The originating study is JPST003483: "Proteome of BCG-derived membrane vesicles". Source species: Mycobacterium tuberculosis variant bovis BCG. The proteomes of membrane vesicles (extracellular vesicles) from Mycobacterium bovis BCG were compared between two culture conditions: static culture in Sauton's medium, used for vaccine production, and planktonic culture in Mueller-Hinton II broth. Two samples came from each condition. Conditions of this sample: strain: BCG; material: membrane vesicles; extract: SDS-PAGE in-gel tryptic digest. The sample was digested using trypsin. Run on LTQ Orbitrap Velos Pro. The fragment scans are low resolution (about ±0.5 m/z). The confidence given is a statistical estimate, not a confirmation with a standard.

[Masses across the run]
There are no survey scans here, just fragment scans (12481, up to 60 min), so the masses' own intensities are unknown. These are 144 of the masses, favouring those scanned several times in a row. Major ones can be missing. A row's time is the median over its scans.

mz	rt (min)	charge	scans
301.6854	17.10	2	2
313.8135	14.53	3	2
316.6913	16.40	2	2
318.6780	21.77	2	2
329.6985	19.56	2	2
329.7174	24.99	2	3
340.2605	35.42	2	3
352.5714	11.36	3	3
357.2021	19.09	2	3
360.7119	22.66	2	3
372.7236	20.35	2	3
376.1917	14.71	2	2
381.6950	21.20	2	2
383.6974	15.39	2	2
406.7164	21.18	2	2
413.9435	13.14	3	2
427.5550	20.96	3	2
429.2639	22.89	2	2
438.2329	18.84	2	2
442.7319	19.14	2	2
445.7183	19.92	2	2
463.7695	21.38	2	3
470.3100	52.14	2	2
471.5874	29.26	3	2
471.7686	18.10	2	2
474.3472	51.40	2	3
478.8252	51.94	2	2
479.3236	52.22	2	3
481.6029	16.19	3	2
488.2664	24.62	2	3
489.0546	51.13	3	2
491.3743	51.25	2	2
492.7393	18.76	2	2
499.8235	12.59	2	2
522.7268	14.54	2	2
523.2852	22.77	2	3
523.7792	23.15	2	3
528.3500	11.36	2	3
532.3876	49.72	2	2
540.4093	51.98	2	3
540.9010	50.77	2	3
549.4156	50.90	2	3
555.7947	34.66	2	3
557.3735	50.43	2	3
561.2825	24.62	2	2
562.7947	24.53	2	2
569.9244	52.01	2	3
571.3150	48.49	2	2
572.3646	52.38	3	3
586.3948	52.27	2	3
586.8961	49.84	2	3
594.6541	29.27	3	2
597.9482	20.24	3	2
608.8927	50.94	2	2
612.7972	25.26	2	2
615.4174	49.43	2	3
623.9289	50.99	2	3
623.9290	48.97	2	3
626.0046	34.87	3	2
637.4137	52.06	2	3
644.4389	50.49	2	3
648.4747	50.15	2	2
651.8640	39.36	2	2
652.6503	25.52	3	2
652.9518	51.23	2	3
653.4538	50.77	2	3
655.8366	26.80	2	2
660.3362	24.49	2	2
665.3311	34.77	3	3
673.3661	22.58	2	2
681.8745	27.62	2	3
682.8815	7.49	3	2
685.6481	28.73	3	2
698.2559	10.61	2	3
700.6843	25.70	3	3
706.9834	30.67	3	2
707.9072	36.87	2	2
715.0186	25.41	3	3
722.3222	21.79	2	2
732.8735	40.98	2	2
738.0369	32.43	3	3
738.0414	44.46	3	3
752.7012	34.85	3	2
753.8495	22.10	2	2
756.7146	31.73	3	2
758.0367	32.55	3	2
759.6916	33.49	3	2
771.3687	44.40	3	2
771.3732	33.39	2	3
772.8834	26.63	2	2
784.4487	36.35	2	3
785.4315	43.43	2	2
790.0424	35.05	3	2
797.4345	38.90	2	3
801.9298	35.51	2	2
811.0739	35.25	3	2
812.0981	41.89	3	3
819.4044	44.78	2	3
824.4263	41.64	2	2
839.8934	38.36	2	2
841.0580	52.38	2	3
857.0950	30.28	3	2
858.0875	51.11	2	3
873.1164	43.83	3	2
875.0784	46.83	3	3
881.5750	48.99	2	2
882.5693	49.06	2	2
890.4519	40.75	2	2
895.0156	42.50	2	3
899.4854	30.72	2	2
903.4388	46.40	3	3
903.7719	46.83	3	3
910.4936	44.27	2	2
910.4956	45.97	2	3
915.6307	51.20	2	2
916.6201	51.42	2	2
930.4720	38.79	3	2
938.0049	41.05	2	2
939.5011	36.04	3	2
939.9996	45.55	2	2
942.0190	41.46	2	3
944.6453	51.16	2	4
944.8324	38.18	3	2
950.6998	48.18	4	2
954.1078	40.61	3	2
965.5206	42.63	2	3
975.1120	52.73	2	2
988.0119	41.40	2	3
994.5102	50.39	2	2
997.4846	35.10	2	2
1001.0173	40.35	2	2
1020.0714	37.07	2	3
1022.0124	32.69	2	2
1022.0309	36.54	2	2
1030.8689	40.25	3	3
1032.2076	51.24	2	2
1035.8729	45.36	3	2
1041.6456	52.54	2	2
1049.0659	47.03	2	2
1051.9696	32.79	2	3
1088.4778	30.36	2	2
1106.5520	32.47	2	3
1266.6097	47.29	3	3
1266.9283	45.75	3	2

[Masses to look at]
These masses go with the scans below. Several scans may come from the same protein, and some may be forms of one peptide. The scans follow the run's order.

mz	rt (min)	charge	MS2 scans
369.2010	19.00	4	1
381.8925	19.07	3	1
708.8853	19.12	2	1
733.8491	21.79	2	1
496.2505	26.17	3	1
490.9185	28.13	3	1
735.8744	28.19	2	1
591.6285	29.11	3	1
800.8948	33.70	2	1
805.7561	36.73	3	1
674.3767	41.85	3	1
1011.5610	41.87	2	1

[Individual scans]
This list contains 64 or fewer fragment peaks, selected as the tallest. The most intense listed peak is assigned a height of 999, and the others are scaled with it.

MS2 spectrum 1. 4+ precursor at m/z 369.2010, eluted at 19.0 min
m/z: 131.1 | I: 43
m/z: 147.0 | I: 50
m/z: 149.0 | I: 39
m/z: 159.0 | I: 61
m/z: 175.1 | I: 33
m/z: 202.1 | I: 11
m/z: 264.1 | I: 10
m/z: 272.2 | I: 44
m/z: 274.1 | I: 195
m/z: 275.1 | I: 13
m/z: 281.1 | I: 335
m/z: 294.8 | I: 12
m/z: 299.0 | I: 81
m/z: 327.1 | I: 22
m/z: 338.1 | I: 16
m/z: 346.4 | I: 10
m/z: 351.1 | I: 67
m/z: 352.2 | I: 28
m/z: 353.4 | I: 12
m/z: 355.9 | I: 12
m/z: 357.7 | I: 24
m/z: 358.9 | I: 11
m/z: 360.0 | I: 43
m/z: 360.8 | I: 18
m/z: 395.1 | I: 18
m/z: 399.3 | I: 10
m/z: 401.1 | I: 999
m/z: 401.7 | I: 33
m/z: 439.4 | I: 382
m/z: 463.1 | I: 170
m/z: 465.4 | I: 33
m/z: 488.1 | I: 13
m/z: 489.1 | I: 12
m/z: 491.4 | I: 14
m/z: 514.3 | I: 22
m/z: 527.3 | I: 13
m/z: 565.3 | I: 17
Assignment: SADPH[Carbamidomethyl]AKPVIEPR, low, 60%; or SADPHAK[Carbamidomethyl]PVIEPR, very low, 5%; or other, very low, 35%
Assigned peaks (first sequence): {"131.1": "a2", "159.0": "b2", "175.1": "y1", "272.2": "y2", "274.1": "b3", "401.1": "y10³⁺ or y3", "439.4": "y11³⁺", "463.1": "y12³⁺", "514.3": "y4"}

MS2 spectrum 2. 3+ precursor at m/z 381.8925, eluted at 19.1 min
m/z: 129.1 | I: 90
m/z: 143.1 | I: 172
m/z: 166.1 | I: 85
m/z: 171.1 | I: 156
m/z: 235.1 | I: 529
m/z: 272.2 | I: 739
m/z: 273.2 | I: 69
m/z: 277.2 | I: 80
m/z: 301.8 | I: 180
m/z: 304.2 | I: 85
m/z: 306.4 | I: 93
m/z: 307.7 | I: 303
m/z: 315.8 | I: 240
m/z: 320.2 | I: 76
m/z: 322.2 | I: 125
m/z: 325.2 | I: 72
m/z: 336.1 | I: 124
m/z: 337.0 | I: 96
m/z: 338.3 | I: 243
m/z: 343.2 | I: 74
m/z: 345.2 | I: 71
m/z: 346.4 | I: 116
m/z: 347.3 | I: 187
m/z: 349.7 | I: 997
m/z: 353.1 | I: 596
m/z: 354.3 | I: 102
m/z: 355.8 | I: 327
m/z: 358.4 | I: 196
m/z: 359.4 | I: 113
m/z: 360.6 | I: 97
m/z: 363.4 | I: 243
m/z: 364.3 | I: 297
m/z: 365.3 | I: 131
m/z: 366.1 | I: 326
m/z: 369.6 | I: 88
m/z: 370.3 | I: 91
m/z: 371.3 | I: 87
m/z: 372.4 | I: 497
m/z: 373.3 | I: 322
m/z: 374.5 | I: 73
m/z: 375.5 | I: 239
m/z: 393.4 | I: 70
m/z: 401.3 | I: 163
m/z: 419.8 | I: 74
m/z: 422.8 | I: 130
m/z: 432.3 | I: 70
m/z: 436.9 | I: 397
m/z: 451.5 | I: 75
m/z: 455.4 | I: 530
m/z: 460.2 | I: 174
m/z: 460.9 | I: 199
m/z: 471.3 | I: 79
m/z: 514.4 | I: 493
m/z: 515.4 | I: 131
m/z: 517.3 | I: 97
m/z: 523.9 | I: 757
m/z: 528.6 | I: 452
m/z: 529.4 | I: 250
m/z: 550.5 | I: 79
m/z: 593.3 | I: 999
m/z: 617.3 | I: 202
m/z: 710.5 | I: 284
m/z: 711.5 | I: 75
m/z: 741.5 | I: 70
Assignment: PHAKPVIEPR, very high, 99%
Assigned peaks: {"235.1": "b2", "272.2": "y2", "304.2": "y8³⁺", "315.8": "b6²⁺", "349.7": "y9³⁺", "355.8": "y6²⁺", "363.4": "b7-H2O²⁺", "372.4": "b7²⁺", "401.3": "y3", "419.8": "y7²⁺", "436.9": "b8²⁺", "455.4": "y8²⁺", "514.4": "y4", "515.4": "y4 iso1", "523.9": "y9²⁺", "710.5": "y6", "711.5": "y6 iso1"}

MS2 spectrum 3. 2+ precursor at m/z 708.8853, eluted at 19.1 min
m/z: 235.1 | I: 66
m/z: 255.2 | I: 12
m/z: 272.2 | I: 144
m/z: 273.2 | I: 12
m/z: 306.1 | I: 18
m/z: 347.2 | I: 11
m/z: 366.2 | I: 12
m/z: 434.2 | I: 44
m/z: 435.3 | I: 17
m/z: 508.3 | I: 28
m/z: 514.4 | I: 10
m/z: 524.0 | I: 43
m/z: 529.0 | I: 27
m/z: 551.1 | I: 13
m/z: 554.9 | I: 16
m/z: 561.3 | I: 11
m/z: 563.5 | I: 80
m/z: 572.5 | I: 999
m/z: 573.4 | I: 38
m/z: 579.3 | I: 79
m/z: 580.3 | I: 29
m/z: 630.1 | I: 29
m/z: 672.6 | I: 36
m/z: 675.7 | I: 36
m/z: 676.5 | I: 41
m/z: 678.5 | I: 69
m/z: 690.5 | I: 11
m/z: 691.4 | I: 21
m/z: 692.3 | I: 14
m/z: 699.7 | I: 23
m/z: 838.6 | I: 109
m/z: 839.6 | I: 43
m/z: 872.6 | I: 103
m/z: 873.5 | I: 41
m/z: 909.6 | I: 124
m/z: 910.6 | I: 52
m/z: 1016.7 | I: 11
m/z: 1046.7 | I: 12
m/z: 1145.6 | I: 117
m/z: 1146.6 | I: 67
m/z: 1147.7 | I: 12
Compared with scan 2, the neutral mass is about 273.10 Da heavier. Recurring here: scan 2's y2, y4 and y9²⁺. Shifted by that mass: scan 2's b2 to 508.3 (b5 here).
Assignment: SADPHAKPVIEPR, very high, 99%
Assigned peaks: {"272.2": "y2", "508.3": "b5", "514.4": "y4", "524.0": "y9²⁺", "561.3": "b6-H2O", "563.5": "y10-H2O²⁺", "572.5": "y10²⁺", "579.3": "b6", "580.3": "b6 iso1", "630.1": "y11²⁺", "838.6": "y7", "839.6": "y7 iso1", "909.6": "y8", "910.6": "y8 iso1", "1016.7": "b10", "1145.6": "b11", "1146.6": "b11 iso1"}

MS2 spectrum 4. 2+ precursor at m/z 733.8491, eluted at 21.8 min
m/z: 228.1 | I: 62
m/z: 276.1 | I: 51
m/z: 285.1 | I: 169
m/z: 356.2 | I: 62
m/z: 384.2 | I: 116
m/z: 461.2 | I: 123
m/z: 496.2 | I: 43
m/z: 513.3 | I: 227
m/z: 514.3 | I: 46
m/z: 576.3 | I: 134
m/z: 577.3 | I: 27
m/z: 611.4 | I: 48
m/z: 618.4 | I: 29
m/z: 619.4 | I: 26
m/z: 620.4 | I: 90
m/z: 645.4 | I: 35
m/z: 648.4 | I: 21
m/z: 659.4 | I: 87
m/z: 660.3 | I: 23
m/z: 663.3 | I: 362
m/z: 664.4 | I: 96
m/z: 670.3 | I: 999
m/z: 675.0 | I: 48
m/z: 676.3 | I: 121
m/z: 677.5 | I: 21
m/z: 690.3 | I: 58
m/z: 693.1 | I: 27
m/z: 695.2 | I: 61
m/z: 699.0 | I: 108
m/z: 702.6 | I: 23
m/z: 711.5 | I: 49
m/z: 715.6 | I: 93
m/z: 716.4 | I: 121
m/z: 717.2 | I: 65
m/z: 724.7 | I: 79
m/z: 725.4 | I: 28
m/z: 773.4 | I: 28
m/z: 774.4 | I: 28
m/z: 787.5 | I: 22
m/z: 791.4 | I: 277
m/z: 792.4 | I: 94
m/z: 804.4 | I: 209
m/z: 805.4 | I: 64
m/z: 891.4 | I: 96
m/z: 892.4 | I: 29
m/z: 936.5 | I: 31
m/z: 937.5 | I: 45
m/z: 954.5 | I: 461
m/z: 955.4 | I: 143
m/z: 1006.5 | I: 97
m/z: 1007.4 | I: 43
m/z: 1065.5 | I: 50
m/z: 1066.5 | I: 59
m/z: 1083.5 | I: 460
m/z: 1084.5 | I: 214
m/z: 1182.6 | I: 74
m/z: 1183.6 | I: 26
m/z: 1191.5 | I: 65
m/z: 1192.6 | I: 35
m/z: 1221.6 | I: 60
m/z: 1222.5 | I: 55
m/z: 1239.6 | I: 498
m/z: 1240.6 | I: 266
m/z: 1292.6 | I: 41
Assignment: [Carbamidomethyl]-AVGVEYQSDGQTR, moderate, 70%; or other, very low, 30%
Assigned peaks: {"228.1": "b2", "276.1": "y2", "285.1": "b3", "356.2": "a4", "384.2": "b4", "461.2": "y4", "496.2": "b5-NH3", "513.3": "b5", "514.3": "b5 iso1", "576.3": "y5", "577.3": "y5 iso1", "620.4": "y11²⁺", "645.4": "y6-H2O", "648.4": "a6", "663.3": "y6", "664.4": "y6 iso1", "676.3": "b6", "677.5": "b6 iso1", "773.4": "y7-H2O", "787.5": "b7-NH3", "791.4": "y7", "792.4": "y7 iso1", "804.4": "b7", "805.4": "b7 iso1", "891.4": "b8", "892.4": "b8 iso1", "936.5": "y8-H2O", "954.5": "y8", "955.4": "y8 iso1", "1006.5": "b9", "1007.4": "b9 iso1", "1065.5": "y9-H2O", "1066.5": "y9-NH3", "1083.5": "y9", "1084.5": "y9 iso1", "1182.6": "y10", "1183.6": "y10 iso1", "1191.5": "b11", "1192.6": "b11 iso1", "1221.6": "y11-H2O", "1239.6": "y11", "1240.6": "y11 iso1", "1292.6": "b12"}

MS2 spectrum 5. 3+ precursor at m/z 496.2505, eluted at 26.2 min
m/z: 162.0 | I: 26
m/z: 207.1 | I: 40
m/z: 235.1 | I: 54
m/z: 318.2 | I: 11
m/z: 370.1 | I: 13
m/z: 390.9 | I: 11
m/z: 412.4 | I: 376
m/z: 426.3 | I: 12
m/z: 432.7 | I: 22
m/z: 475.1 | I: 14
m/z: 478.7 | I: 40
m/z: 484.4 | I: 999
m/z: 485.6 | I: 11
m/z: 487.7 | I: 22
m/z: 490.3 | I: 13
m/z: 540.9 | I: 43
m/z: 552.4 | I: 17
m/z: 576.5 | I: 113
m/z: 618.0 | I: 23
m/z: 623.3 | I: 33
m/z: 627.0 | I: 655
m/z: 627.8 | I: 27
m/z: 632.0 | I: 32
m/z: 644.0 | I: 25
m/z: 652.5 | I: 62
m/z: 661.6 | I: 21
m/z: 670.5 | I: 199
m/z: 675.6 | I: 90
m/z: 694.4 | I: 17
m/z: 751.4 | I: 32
Assignment: FSTADAYLKPAM[Oxidation]R, very high, 99%
Assigned peaks: {"207.1": "a2", "235.1": "b2", "412.4": "y11-H2O³⁺", "540.9": "y9²⁺", "576.5": "y10²⁺", "627.0": "y11²⁺", "670.5": "y12²⁺"}

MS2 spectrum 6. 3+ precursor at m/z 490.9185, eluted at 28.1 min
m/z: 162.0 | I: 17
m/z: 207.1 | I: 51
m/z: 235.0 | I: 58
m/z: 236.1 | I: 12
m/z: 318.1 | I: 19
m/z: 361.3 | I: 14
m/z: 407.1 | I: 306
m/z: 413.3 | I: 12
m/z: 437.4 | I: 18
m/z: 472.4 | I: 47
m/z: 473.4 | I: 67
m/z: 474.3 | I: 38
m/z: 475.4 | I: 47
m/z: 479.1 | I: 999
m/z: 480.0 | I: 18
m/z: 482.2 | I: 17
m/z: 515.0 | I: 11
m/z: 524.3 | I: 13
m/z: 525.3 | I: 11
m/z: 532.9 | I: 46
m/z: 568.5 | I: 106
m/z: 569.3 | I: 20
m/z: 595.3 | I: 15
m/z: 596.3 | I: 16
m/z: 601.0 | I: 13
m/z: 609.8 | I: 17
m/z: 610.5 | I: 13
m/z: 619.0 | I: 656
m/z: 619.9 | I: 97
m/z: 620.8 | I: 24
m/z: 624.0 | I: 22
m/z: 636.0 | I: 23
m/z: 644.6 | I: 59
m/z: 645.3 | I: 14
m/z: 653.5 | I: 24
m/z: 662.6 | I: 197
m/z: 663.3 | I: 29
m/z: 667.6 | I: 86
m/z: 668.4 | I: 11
Relative to scan 5, the neutral mass is about 16.00 Da lighter. The peaks in common include that scan's b2. Moved by the same mass, divided by the ion's charge: that scan's y9²⁺ to 532.9, y10²⁺ to 568.5, y11²⁺ to 619.0, y12²⁺ to 662.6.
Assignment: FSTADAYLKPAMR, very high, 99%
Assigned peaks: {"207.1": "a2", "235.0": "b2", "407.1": "b4", "475.4": "y8²⁺", "532.9": "y9²⁺", "568.5": "y10²⁺", "619.0": "y11²⁺", "662.6": "y12²⁺"}

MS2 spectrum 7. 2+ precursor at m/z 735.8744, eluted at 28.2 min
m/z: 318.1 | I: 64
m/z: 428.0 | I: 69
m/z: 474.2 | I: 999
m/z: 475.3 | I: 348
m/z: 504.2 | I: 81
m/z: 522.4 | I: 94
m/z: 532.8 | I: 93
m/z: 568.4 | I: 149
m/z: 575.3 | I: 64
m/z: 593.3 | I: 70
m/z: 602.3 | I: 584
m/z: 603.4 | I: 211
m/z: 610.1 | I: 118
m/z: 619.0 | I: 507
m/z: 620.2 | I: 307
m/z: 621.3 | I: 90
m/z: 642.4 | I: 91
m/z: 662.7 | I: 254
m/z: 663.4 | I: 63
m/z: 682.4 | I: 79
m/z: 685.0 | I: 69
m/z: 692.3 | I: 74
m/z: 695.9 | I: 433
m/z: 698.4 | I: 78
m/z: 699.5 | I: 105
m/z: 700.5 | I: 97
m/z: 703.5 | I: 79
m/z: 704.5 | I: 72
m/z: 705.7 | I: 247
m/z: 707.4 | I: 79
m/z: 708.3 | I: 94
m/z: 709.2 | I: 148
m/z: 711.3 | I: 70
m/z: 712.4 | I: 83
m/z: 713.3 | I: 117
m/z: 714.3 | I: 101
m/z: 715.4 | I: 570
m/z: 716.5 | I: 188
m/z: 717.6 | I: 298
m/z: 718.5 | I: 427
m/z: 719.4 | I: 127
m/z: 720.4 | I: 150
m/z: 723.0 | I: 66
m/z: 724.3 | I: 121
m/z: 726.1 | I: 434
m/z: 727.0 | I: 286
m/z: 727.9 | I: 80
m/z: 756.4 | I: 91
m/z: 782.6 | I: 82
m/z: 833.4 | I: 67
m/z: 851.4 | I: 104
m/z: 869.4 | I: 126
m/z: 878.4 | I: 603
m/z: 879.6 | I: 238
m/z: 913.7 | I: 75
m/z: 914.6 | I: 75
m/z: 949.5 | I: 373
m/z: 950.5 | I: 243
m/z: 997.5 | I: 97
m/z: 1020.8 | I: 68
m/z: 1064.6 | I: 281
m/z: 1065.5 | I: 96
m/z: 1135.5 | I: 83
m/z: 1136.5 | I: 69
Same neutral mass as scan 6, in a different charge state and at about the same time. Shared peaks include that scan's y9²⁺, y10²⁺ and y11²⁺.
Assignment: FSTADAYLKPAMR, very high, 99%
Assigned peaks: {"318.1": "b3-H2O", "474.2": "y4", "475.3": "y4 iso1", "504.2": "b5-H2O", "522.4": "b5", "532.8": "y9²⁺", "568.4": "y10²⁺", "575.3": "b6-H2O", "593.3": "b6", "602.3": "y5", "603.4": "y5 iso1", "619.0": "y11²⁺", "698.4": "y6-NH3", "715.4": "y6", "716.5": "y6 iso1", "756.4": "b7", "851.4": "b8-H2O", "869.4": "b8", "878.4": "y7", "879.6": "y7 iso1", "949.5": "y8", "950.5": "y8 iso1", "997.5": "b9", "1064.6": "y9", "1065.5": "y9 iso1", "1135.5": "y10", "1136.5": "y10 iso1"}

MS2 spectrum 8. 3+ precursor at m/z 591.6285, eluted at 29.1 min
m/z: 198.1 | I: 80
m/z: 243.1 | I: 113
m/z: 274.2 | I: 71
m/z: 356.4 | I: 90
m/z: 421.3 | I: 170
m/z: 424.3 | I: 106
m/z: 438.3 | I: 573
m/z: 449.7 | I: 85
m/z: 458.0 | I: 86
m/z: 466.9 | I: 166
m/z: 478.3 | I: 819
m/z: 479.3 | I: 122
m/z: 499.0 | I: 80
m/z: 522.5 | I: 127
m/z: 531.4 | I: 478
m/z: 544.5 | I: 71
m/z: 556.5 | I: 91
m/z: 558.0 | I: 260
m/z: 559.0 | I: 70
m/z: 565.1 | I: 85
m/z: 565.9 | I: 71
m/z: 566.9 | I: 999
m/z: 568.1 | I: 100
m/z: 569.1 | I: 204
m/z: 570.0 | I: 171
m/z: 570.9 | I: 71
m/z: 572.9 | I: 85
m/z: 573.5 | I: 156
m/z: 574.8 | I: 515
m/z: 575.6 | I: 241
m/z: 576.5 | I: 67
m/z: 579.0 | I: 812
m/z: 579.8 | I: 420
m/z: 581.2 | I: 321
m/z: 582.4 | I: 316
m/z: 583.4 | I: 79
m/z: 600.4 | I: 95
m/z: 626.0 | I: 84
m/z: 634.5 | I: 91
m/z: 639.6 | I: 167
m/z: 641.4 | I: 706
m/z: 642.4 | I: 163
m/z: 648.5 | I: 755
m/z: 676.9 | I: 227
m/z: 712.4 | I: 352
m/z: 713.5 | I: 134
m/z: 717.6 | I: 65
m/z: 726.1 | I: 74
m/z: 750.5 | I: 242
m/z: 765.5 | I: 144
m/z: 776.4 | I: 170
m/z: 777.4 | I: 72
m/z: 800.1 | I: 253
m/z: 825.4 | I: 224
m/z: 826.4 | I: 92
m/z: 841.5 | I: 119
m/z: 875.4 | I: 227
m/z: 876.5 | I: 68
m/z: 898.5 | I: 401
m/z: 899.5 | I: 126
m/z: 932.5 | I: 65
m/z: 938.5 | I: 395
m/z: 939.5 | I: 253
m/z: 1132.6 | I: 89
Assignment: RGM[Oxidation]LTSNVGEAYGFVR, very high, 99%
Assigned peaks: {"274.2": "y2", "421.3": "y3", "438.3": "b8²⁺", "449.7": "y8²⁺", "466.9": "b9²⁺", "478.3": "y4", "479.3": "y4 iso1", "531.4": "b10²⁺", "556.5": "y10²⁺", "558.0": "b11-H2O²⁺", "566.9": "b11²⁺", "641.4": "y5", "642.4": "y5 iso1", "648.5": "b12²⁺", "676.9": "b13²⁺", "712.4": "y6", "713.5": "y6 iso1", "750.5": "b14²⁺", "776.4": "b7", "777.4": "b7 iso1", "800.1": "b15²⁺ or y15-H2O²⁺", "841.5": "y7", "875.4": "b8", "876.5": "b8 iso1", "898.5": "y8", "899.5": "y8 iso1", "932.5": "b9", "1132.6": "b11"}

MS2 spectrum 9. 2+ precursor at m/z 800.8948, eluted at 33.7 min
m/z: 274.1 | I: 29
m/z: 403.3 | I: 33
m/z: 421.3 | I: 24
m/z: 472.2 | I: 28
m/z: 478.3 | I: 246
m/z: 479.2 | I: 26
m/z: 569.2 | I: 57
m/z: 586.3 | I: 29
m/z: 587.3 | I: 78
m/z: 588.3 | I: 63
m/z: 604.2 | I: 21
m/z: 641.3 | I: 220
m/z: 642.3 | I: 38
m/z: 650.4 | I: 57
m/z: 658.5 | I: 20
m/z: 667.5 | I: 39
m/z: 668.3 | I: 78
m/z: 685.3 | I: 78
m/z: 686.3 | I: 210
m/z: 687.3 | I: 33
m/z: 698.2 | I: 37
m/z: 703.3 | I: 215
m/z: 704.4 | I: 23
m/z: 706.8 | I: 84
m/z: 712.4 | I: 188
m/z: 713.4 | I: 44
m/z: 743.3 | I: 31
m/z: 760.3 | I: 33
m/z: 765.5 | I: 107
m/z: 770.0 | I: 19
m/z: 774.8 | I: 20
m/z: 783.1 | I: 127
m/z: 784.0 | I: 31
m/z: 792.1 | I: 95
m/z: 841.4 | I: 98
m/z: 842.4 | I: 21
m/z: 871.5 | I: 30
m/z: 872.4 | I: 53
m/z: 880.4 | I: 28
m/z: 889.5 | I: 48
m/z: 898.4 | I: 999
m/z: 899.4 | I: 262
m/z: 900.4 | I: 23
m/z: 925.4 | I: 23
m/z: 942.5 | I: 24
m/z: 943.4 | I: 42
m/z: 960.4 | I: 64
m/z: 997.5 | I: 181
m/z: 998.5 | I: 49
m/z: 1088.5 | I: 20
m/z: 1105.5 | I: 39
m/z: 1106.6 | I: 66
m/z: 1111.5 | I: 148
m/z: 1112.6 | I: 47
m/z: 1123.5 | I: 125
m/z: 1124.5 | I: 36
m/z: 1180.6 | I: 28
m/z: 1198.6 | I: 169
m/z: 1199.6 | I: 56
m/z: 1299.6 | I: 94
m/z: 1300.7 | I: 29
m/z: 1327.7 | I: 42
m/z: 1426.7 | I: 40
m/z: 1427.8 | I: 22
Against scan 8, the neutral mass is about 172.09 Da lighter. Shared peaks include scan 8's y4, y5, y6, y7 and y8. Shifted by that mass: that scan's b7 to 604.2 (b6 here), b8 to 703.3 (b7 here), b9 to 760.3 (b8 here), b11 to 960.4 (b10 here).
Assignment: GMLTSNVGEAYGFVR, very high, 99%
Assigned peaks: {"472.2": "b5-H2O", "478.3": "y4", "479.2": "y4 iso1", "586.3": "b6-H2O", "587.3": "b6-NH3", "604.2": "b6", "641.3": "y5", "642.3": "y5 iso1", "650.4": "y12²⁺", "685.3": "b7-H2O", "686.3": "b7-NH3", "687.3": "b7-NH3 iso1", "703.3": "b7", "704.4": "b7 iso1", "706.8": "y13²⁺", "712.4": "y6", "713.4": "y6 iso1", "743.3": "b8-NH3", "760.3": "b8", "792.1": "parent-H2O²⁺", "841.4": "y7", "842.4": "y7 iso1", "871.5": "b9-H2O", "872.4": "b9-NH3", "880.4": "y8-H2O", "889.5": "b9", "898.4": "y8", "899.4": "y8 iso1", "942.5": "b10-H2O", "943.4": "b10-NH3", "960.4": "b10", "997.5": "y9", "998.5": "y9 iso1", "1105.5": "b11-H2O", "1106.6": "b11-NH3", "1111.5": "y10", "1112.6": "y10 iso1", "1123.5": "b11", "1124.5": "b11 iso1", "1198.6": "y11", "1199.6": "y11 iso1", "1299.6": "y12", "1300.7": "y12 iso1", "1327.7": "b13", "1426.7": "b14", "1427.8": "b14 iso1"}

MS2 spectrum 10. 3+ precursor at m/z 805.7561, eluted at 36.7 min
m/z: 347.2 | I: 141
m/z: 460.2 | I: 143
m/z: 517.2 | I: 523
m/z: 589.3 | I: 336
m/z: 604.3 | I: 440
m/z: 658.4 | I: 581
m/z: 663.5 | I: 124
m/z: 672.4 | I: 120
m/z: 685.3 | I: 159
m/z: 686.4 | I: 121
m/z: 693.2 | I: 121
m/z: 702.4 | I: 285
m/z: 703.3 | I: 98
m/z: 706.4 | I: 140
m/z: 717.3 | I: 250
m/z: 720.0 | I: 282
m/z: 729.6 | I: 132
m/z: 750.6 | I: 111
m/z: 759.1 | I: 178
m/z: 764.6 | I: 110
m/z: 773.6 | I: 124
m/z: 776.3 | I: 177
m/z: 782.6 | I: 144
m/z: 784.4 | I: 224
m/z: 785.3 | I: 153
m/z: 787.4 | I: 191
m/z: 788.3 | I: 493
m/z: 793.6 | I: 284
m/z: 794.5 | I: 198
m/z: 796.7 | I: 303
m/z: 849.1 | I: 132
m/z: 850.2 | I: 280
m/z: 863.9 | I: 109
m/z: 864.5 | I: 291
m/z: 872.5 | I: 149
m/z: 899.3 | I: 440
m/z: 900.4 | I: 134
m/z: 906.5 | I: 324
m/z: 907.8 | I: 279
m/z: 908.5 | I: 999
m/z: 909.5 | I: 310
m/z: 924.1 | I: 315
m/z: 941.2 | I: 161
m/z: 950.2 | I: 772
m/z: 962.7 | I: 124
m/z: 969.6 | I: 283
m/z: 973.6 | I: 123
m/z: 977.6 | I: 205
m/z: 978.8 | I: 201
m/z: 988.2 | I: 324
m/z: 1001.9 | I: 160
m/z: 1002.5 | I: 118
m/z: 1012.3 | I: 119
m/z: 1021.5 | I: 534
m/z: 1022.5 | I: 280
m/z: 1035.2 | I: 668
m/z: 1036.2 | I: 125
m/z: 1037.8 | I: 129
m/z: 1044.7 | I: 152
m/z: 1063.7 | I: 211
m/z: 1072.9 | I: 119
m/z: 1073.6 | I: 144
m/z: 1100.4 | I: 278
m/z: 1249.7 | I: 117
Assignment: EVVLC[Carbamidomethyl]AGAVNSPQLLM[Oxidation]LSGIGDR, very high, 99%
Assigned peaks: {"347.2": "y3", "460.2": "y4", "517.2": "y5", "604.3": "y6", "658.4": "y12²⁺", "663.5": "b13²⁺", "672.4": "b6", "702.4": "y13²⁺", "717.3": "y7", "720.0": "b14²⁺", "759.1": "y14²⁺", "776.3": "b15²⁺", "850.2": "b16²⁺", "864.5": "y8", "872.5": "y17²⁺", "899.3": "b9", "900.4": "b9 iso1", "906.5": "b17²⁺", "907.8": "y18²⁺", "950.2": "b18²⁺", "969.6": "b19-H2O²⁺", "977.6": "y9", "988.2": "y19²⁺", "1035.2": "b20²⁺", "1044.7": "y20²⁺", "1063.7": "b21²⁺", "1073.6": "y10-NH3", "1100.4": "b11"}

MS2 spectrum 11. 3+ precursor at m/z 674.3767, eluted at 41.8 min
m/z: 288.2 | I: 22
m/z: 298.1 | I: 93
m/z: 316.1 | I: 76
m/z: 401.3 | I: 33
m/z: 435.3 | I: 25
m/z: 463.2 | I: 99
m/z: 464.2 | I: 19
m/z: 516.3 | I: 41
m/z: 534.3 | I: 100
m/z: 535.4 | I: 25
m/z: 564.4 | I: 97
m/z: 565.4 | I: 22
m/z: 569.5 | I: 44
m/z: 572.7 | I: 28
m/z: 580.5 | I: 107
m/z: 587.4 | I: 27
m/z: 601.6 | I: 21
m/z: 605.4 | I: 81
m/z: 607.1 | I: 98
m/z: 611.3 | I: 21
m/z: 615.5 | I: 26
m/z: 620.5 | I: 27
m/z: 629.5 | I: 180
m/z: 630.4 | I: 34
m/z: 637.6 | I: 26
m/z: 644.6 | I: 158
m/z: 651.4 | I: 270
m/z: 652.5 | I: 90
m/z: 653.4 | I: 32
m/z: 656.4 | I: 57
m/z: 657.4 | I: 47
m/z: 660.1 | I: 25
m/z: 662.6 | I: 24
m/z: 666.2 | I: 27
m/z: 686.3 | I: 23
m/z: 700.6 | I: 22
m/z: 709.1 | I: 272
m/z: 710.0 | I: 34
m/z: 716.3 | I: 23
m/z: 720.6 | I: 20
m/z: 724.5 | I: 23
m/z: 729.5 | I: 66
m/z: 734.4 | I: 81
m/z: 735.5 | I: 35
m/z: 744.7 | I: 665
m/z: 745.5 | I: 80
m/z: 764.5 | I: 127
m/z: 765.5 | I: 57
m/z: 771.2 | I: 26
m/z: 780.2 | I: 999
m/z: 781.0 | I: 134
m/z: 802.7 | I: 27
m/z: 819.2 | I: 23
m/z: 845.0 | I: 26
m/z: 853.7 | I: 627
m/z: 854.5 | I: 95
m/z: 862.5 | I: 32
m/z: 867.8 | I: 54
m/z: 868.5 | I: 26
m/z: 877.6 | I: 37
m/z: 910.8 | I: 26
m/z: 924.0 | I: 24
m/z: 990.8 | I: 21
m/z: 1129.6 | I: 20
Assignment: DSLFAAEKPGQLISYLLR, very high, 99%
Assigned peaks: {"316.1": "b3", "401.3": "y3", "463.2": "b4", "464.2": "b4 iso1", "516.3": "b5-H2O", "534.3": "b5", "535.4": "b5 iso1", "564.4": "y4", "565.4": "y4 iso1", "580.5": "y10²⁺", "587.4": "b6-H2O", "605.4": "b6", "607.1": "y16³⁺", "629.5": "b12²⁺", "644.6": "y11²⁺", "651.4": "y5", "652.5": "y5 iso1", "709.1": "y12²⁺", "716.3": "b7-H2O", "729.5": "b14²⁺", "734.4": "b7", "744.7": "y13²⁺", "764.5": "y6", "765.5": "y6 iso1", "780.2": "y14²⁺", "853.7": "y15²⁺", "862.5": "b8", "877.6": "y7"}

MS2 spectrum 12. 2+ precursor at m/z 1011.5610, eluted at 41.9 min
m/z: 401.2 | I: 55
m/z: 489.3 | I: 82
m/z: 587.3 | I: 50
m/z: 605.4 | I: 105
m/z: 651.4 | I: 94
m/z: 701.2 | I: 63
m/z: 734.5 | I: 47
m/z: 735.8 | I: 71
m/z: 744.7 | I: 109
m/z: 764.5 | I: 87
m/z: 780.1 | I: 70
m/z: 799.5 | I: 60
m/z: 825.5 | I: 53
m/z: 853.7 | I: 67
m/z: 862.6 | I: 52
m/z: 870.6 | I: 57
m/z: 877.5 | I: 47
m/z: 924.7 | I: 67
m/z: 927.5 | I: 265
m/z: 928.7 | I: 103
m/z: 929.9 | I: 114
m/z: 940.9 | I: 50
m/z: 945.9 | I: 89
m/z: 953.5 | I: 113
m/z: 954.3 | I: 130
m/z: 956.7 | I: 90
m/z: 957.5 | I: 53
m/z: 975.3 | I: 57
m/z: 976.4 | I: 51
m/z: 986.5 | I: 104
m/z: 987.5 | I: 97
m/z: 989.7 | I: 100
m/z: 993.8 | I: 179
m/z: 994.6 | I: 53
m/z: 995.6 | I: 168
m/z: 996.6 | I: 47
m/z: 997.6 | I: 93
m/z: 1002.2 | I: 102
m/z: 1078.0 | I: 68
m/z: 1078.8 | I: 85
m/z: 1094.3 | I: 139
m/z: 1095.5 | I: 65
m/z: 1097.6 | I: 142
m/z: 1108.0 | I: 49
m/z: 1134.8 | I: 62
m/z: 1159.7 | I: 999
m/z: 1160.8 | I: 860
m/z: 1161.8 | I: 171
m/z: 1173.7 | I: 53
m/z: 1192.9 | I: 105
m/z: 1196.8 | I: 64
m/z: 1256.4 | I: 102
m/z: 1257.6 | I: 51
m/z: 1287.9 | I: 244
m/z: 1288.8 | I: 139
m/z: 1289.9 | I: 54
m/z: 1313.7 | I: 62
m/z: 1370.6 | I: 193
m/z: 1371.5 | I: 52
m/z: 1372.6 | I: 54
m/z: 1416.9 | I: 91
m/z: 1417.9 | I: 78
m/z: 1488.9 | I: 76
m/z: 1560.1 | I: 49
Assignment: DSLFAAEKPGQLISYLLR at M+1, very high, 99%
Assigned peaks: {"401.2": "y3", "587.3": "b6-H2O", "605.4": "b6", "651.4": "y5", "734.5": "b7", "744.7": "y13²⁺", "764.5": "y6", "780.1": "y14²⁺", "853.7": "y15²⁺", "862.6": "b8", "877.5": "y7", "953.5": "y17²⁺", "1002.2": "parent-H2O²⁺", "1159.7": "y10", "1160.8": "y10 iso1", "1287.9": "y11", "1288.8": "y11 iso1", "1370.6": "b13", "1371.5": "b13 iso1", "1416.9": "y12", "1417.9": "y12 iso1"}

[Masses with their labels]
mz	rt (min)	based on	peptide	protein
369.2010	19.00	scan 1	SADPH[Carbamidomethyl]AKPVIEPR (uncertain)	Rv1279, if the peptide is right
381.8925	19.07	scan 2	PHAKPVIEPR	Rv1279
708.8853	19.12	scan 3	SADPHAKPVIEPR	Rv1279
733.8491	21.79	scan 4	[Carbamidomethyl]-AVGVEYQSDGQTR (uncertain)	Rv1279, if the peptide is right
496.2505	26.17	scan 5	FSTADAYLKPAM[Oxidation]R	Rv1279
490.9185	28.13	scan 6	FSTADAYLKPAMR	Rv1279
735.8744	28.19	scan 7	FSTADAYLKPAMR	Rv1279
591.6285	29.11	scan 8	RGM[Oxidation]LTSNVGEAYGFVR	Rv1279
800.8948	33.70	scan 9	GMLTSNVGEAYGFVR	Rv1279
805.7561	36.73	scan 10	EVVLC[Carbamidomethyl]AGAVNSPQLLM[Oxidation]LSGIGDR	Rv1279
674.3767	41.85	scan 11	DSLFAAEKPGQLISYLLR	Rv1279
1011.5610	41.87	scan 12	DSLFAAEKPGQLISYLLR at M+1	Rv1279

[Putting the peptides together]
- Scans 2, 3, 5, 6, 7, 8, 9, 10, 11 and 12: 7 peptides of Uncharacterized GMC-type oxidoreductase Rv1279 (Rv1279, P9WMV5). These scans cover residues 197-209, 250-272, 308-325, 327-342 and 393-405 of its 528 residues. Scans 1 and 4 may belong here too.